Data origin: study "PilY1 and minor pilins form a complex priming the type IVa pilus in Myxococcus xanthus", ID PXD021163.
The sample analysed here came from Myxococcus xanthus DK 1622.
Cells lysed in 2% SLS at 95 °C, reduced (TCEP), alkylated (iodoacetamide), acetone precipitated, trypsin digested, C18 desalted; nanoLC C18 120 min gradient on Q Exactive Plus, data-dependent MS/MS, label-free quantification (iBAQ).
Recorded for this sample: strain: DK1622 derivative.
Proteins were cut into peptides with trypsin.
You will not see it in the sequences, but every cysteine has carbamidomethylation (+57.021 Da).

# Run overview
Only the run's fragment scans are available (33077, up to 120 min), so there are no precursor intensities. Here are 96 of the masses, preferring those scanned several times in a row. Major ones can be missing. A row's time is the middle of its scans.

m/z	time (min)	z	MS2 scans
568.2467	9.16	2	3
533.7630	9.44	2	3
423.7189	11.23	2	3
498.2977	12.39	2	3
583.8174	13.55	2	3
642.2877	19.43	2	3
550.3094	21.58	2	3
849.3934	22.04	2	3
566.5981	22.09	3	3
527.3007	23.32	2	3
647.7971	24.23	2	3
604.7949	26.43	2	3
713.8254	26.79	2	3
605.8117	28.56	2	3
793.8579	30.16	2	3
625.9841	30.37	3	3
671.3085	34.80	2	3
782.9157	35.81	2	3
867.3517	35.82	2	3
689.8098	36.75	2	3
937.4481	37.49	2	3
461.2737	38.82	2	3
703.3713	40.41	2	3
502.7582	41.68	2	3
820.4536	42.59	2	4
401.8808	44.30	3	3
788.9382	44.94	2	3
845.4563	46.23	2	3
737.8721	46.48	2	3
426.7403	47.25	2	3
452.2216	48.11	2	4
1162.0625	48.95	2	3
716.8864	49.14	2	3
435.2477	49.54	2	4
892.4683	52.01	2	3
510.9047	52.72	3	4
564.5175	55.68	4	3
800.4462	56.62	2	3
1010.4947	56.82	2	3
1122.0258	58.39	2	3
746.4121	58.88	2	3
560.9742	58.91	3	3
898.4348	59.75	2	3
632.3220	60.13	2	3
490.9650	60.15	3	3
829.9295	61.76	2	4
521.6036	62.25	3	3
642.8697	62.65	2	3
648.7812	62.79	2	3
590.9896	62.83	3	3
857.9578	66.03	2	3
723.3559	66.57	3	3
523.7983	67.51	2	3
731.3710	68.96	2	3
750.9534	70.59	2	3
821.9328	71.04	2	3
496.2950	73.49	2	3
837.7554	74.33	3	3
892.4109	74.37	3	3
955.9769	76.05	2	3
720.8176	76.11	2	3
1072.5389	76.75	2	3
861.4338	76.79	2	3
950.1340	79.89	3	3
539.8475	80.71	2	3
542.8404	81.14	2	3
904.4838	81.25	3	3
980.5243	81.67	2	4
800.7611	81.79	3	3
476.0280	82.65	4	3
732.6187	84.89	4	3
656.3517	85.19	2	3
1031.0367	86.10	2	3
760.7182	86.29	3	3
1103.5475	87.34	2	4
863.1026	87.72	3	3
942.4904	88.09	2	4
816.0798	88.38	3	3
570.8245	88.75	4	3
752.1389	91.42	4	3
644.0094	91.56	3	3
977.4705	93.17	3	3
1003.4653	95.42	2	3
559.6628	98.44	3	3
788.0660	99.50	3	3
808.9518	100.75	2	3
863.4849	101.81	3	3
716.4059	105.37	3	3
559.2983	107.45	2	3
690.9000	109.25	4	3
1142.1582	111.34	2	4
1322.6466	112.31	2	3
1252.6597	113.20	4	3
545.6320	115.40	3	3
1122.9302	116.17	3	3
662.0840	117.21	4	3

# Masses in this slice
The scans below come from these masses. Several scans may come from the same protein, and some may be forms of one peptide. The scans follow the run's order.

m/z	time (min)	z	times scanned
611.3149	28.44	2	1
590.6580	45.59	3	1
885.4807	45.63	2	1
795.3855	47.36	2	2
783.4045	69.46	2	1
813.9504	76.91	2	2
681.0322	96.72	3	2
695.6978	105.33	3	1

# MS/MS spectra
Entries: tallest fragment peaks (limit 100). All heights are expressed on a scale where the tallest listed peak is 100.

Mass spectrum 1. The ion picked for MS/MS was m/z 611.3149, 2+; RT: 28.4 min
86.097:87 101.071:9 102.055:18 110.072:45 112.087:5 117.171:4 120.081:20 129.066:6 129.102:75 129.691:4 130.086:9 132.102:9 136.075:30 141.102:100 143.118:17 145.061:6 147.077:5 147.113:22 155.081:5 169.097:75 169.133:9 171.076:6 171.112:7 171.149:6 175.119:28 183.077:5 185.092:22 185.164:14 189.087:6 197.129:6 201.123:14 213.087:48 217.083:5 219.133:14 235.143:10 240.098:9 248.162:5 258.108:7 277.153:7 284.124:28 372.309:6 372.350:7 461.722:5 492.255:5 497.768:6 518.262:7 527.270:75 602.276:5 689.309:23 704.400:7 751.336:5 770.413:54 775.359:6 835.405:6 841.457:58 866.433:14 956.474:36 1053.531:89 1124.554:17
Sequence: PAPDAPRPSGGSL - probable, 90%
Peak annotations:
86.097	imm L/I
112.087	imm R-NH3
132.102	y1
141.102	a2
145.061	internal-SG
169.097	b2
185.092	internal-PS
201.123	y2-H2O
213.087	internal-PD
219.133	y2
284.124	internal-APD
518.262	y11-H2O++
527.270	y11++
770.413	y8
841.457	y9
956.474	y10
1053.531	y11
1124.554	y12

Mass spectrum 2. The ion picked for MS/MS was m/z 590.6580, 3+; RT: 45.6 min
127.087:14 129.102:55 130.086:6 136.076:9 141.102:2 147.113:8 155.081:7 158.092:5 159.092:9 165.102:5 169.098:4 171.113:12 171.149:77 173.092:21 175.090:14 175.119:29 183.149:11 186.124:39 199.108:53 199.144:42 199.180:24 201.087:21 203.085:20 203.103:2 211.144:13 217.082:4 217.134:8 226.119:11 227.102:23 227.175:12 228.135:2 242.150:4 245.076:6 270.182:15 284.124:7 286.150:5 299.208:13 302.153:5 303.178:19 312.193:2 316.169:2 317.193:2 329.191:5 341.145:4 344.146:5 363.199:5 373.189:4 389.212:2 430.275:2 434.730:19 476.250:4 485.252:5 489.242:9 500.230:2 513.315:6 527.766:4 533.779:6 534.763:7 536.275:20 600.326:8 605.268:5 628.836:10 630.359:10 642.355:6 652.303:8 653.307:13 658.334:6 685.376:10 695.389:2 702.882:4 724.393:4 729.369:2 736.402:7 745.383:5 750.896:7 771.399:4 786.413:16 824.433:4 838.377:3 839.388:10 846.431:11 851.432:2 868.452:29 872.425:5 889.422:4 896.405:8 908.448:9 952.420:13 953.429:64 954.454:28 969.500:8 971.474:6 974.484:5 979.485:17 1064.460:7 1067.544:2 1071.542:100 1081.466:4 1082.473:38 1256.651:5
Sequence: VVAMLGKPQTDAELAAR - secure, 99%
Source protein: Ribosomal RNA small subunit methyltransferase G (rsmG, Q1CVH7)
Peak annotations:
158.092	y1-NH3
171.149	a2
175.119	y1
199.144	b2
270.182	b3
299.208	internal-LGK
302.153	internal-VAM
316.169	internal-AML
317.193	y3
373.189	internal-AMLG
430.275	y4
527.766	y10-NH3++
536.275	y10++
600.326	y11++
628.836	y12++
630.359	y6
685.376	y13++
745.383	y7
750.896	y14++
786.413	y15++
846.431	y8
974.484	y9
1071.542	y10
1256.651	y12
Further peaks fit a co-eluting peptide: IPTPEEALPGR, charge 2, m/z 590.32; its peaks: b2 211.144, b3 312.193, y3 329.191, y5 513.315, y6 642.355, y7 771.399, y8 868.452, y9 969.500

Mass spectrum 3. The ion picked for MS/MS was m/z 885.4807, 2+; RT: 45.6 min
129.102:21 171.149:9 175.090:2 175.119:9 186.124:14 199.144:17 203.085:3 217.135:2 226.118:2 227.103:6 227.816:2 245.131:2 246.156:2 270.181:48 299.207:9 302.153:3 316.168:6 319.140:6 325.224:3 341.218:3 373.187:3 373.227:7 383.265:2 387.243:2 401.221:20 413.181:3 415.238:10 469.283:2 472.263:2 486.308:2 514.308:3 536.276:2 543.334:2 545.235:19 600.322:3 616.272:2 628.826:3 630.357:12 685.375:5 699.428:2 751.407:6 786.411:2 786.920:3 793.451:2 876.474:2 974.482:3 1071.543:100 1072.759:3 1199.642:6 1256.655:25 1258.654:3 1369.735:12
The same neutral mass as scan 2, in a different charge state and at about the same time. The peaks in common include scan 2's y9, y10, y10++, y11++, y12, y12++, y13++ and y15++.
Sequence: VVAMLGKPQTDAELAAR - secure, 99%
Source protein: Ribosomal RNA small subunit methyltransferase G (rsmG, Q1CVH7)
Peak annotations:
171.149	a2
175.090	internal-AM-CO
175.119	y1
186.124	internal-GK
199.144	b2
203.085	internal-AM
217.135	internal-ML-CO
226.118	internal-PQ
245.131	internal-ML
246.156	y2
270.181	b3
299.207	internal-LGK
302.153	internal-VAM
316.168	internal-AML
373.227	a4
401.221	b4
415.238	internal-VAML
486.308	a5
514.308	b5
536.276	y10++
600.322	y11++
628.826	y12++
630.357	y6
685.375	y13++
699.428	b7
786.411	y15++
876.474	parent-H2O++
974.482	y9
1071.543	y10
1199.642	y11
1256.655	y12
1369.735	y13

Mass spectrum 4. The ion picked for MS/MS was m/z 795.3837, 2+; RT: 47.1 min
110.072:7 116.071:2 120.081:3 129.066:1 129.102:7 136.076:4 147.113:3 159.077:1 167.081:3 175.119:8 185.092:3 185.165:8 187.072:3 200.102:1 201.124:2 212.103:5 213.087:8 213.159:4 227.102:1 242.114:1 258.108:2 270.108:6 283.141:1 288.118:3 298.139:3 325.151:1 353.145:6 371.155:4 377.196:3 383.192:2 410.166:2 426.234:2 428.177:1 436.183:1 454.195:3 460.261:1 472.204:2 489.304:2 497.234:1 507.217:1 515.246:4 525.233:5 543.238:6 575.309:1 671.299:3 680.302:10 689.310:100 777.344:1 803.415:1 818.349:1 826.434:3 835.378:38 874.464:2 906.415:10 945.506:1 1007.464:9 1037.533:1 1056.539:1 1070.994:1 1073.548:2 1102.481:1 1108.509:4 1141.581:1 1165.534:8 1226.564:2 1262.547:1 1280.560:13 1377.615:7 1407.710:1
Sequence: LVPDGTTAPTMEMAR - secure, 99%
Source protein: Thiol-disulfide oxidoreductase resA (resA, Q1DAK6)
Peak annotations:
159.077	internal-GT
175.119	y1
185.092	internal-PD-CO
185.165	a2
213.087	internal-PD
213.159	b2
270.108	internal-PDG
371.155	internal-PDGT
377.196	y3
472.204	internal-PDGTT
543.238	internal-PDGTTA
680.302	y13-H2O++
689.310	y13++
818.349	y7-NH3
835.378	y7
906.415	y8
1007.464	y9
1108.509	y10
1165.534	y11
1262.547	y12-H2O
1280.560	y12
1377.615	y13
Further peaks fit a co-eluting peptide: ADTLKPEAPNPDTDAYAHESELDAHLQTK, charge 4, m/z 795.13; its peaks: y1 147.113, b2 187.072, b3 288.118, y4 489.304, b8 826.434, y10 1141.581

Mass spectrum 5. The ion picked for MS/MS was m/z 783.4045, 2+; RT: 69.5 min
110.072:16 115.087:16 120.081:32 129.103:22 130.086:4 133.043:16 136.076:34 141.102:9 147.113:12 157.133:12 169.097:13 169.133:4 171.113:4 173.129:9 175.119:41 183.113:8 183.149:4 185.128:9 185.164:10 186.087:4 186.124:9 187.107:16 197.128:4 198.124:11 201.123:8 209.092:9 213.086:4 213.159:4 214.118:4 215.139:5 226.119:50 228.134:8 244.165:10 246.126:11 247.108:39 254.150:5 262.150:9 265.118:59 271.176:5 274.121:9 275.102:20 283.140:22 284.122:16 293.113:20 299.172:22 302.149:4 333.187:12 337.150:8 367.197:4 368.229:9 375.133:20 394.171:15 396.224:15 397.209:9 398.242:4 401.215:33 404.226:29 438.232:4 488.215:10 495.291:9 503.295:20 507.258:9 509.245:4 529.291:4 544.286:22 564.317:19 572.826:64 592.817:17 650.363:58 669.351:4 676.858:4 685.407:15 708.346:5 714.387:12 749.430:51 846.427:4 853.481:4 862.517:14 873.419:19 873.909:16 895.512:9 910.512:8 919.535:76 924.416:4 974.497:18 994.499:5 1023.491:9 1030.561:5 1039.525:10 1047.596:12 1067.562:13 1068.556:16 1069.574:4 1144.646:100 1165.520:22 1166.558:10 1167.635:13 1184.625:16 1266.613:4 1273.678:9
Sequence: EYEPQGLVFVAASR - secure, 99%
Source protein: Thiol-disulfide oxidoreductase resA (resA, Q1DAK6)
Peak annotations:
120.081	imm F
136.076	imm Y
171.113	internal-GL
175.119	y1
185.164	internal-LV-CO
186.087	internal-QG
198.124	internal-PQ-CO
213.159	internal-LV
226.119	internal-PQ
262.150	y2
265.118	a2
275.102	b2-H2O
283.140	internal-PQG
293.113	b2
299.172	internal-QGL
333.187	y3
396.224	internal-PQGL
398.242	internal-QGLV
404.226	y4
495.291	internal-PQGLV
503.295	y5
564.317	y11-NH3++
572.826	y11++
650.363	y6
749.430	y7
862.517	y8
919.535	y9
1030.561	y10-NH3
1047.596	y10
1144.646	y11
1273.678	y12
Further peaks fit a co-eluting peptide: DVCLIPSSAHGTNPASAVMAGYK, charge 3, m/z 782.71; its peaks: y1 147.113, y3 367.197, b3 375.133, y4 438.232, b4 488.215, y10 994.499, y13 1266.613

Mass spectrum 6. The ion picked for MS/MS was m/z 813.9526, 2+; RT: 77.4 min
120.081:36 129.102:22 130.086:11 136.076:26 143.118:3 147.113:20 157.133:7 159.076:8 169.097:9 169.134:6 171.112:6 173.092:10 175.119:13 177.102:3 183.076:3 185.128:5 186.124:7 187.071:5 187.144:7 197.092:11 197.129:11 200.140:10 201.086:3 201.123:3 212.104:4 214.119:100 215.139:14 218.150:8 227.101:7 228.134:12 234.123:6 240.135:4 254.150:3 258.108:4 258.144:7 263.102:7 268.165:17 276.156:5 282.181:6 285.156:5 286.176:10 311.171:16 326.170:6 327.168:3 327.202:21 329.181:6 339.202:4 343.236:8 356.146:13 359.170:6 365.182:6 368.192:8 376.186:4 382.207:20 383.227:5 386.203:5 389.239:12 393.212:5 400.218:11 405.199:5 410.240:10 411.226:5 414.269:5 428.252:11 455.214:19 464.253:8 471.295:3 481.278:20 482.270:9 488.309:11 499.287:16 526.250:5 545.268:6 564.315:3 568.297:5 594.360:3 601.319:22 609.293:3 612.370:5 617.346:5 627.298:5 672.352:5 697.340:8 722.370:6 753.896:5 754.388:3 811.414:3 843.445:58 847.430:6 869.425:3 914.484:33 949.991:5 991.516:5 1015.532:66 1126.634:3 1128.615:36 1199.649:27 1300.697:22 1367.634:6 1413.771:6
Sequence: VNLTAITAPEEVLEK - secure, 99%
Source protein: Ribosomal RNA small subunit methyltransferase G (rsmG, Q1CVH7)
Peak annotations:
129.102	y1-H2O
130.086	y1-NH3
147.113	y1
157.133	internal-AI-CO
169.097	internal-AP
173.092	internal-TA
185.128	internal-AI
186.124	a2
187.144	internal-LT-CO
197.092	b2-NH3
197.129	internal-LT-H2O
200.140	internal-NL-CO
214.119	b2
215.139	internal-LT
227.101	internal-PE
228.134	internal-NL
258.144	y2-H2O
268.165	internal-LTA-H2O
276.156	y2
286.176	internal-LTA
311.171	internal-NLT-H2O
327.202	b3
329.181	internal-NLT
356.146	internal-PEE
383.227	internal-ITAP
389.239	y3
400.218	internal-NLTA
410.240	b4-H2O
411.226	b4-NH3
428.252	b4
455.214	internal-PEEV
471.295	a5
481.278	b5-H2O
488.309	y4
499.287	b5
568.297	internal-PEEVL
594.360	b6-H2O
612.370	b6
617.346	y5
697.340	internal-PEEVLE
843.445	y7
914.484	y8
1015.532	y9
1128.615	y10
1199.649	y11
1300.697	y12
1413.771	y13

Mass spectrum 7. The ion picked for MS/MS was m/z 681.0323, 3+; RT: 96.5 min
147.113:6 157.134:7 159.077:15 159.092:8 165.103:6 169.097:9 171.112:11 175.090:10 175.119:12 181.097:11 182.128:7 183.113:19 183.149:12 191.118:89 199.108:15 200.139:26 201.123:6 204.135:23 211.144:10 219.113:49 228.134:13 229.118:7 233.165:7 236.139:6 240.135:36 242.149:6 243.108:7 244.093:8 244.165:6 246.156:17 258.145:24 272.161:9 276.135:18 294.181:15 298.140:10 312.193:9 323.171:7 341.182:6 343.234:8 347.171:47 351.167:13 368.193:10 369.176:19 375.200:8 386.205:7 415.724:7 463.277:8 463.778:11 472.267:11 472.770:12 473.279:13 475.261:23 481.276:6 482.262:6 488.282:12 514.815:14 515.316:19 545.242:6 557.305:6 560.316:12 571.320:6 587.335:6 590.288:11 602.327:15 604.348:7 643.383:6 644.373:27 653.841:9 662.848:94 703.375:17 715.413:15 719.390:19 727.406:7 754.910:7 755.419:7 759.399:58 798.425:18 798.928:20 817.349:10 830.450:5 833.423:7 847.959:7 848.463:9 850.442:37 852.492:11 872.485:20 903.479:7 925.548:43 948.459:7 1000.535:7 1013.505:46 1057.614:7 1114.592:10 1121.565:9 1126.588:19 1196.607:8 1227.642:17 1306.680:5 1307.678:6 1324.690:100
Sequence: AFQVSALPTLYFLDRDGK - secure, 99%
Source protein: Thiol-disulfide oxidoreductase resA (resA, Q1DAK6)
Peak annotations:
147.113	y1
159.077	internal-SA
171.112	internal-PT-CO
181.097	internal-PT-H2O
183.149	internal-LP-CO
191.118	a2
199.108	internal-PT
200.139	internal-QV-CO
201.123	internal-LD-CO
204.135	y2
211.144	internal-LP
219.113	b2
228.134	internal-QV
229.118	internal-LD
240.135	internal-VSA-H2O
258.145	internal-VSA
272.161	internal-SAL
276.135	internal-FQ
294.181	internal-LPT-H2O
312.193	internal-LPT
347.171	b3
386.205	internal-QVSA
475.261	y4
590.288	y5
653.841	y11-H2O++
662.848	y11++
703.375	y6
719.390	y12++
754.910	y13++
798.425	y14++
798.928	y14++ iso1
833.423	y7-NH3
847.959	y15++
848.463	y15++ iso1
850.442	y7
903.479	y16-NH3++
1013.505	y8
1126.588	y9
1227.642	y10
1306.680	y11-H2O
1307.678	y11-H2O iso1
1324.690	y11
Further peaks fit a co-eluting peptide: AMGGEVSNALNQIDGVLEAR, charge 3, m/z 682.01; its peaks: y1 175.119, y2 246.156, y3 375.200, y4 488.282, b6 545.242, y6 644.373, y7 759.399, b9 817.349, y8 872.485, y9 1000.535, y10 1114.592

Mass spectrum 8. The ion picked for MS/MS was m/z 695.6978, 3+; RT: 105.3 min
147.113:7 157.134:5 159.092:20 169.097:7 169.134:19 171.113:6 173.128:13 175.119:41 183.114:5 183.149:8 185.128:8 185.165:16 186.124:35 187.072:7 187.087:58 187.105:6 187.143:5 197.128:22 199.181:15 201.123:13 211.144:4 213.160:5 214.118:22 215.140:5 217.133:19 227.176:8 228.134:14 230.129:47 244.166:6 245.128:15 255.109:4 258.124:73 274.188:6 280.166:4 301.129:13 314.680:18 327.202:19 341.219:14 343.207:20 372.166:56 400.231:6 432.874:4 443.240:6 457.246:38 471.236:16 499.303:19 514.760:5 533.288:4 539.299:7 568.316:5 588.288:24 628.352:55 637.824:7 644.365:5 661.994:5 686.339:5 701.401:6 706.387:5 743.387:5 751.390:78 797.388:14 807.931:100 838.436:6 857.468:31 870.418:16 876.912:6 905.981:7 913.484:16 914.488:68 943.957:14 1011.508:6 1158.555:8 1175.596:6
Sequence: AWNVLLNVFDVADERPAR - secure, 99%
Source protein: Adenylate/guanylate cyclase domain protein (MXAN_2723, Q1D8T3)
Peak annotations:
159.092	imm W
169.097	internal-PA
171.113	internal-VA
175.119	y1
185.165	internal-VL-CO
186.124	internal-NV-CO
187.072	internal-AD
199.181	internal-LL-CO
213.160	internal-VL
214.118	internal-NV
227.176	internal-LL
228.134	internal-LN
230.129	a2
258.124	b2
301.129	internal-WN
314.680	y5++
327.202	internal-NVL
341.219	internal-LLN
343.207	y3
372.166	b3
443.240	a4
457.246	y8++
471.236	b4
514.760	y9++
588.288	y10++
628.352	y5
637.824	y11++
686.339	y12-NH3++
751.390	y13++
797.388	y7-NH3
807.931	y14++
857.468	y15++
905.981	y16-NH3++
913.484	y8
914.488	y16++
1158.555	y10-NH3

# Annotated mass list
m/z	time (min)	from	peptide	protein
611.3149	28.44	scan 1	PAPDAPRPSGGSL	-
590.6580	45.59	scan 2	VVAMLGKPQTDAELAAR	rsmG
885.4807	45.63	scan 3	VVAMLGKPQTDAELAAR	rsmG
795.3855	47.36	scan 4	LVPDGTTAPTMEMAR	resA
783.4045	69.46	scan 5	EYEPQGLVFVAASR	resA
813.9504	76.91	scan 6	VNLTAITAPEEVLEK	rsmG
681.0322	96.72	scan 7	AFQVSALPTLYFLDRDGK	resA
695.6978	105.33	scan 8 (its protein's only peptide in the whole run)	AWNVLLNVFDVADERPAR	Adenylate/guanylate cyclase domain protein (Q1D8T3) (rests on one peptide)

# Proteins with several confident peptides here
- Scans 2, 3 and 6: 2 peptides of Ribosomal RNA small subunit methyltransferase G (rsmG, Q1CVH7). These scans cover residues 43-57 and 170-186 of its 217 residues.
- Scans 4, 5 and 7: 3 peptides of Thiol-disulfide oxidoreductase resA (resA, Q1DAK6). These scans cover residues 33-47, 88-101 and 136-153 of its 178 residues.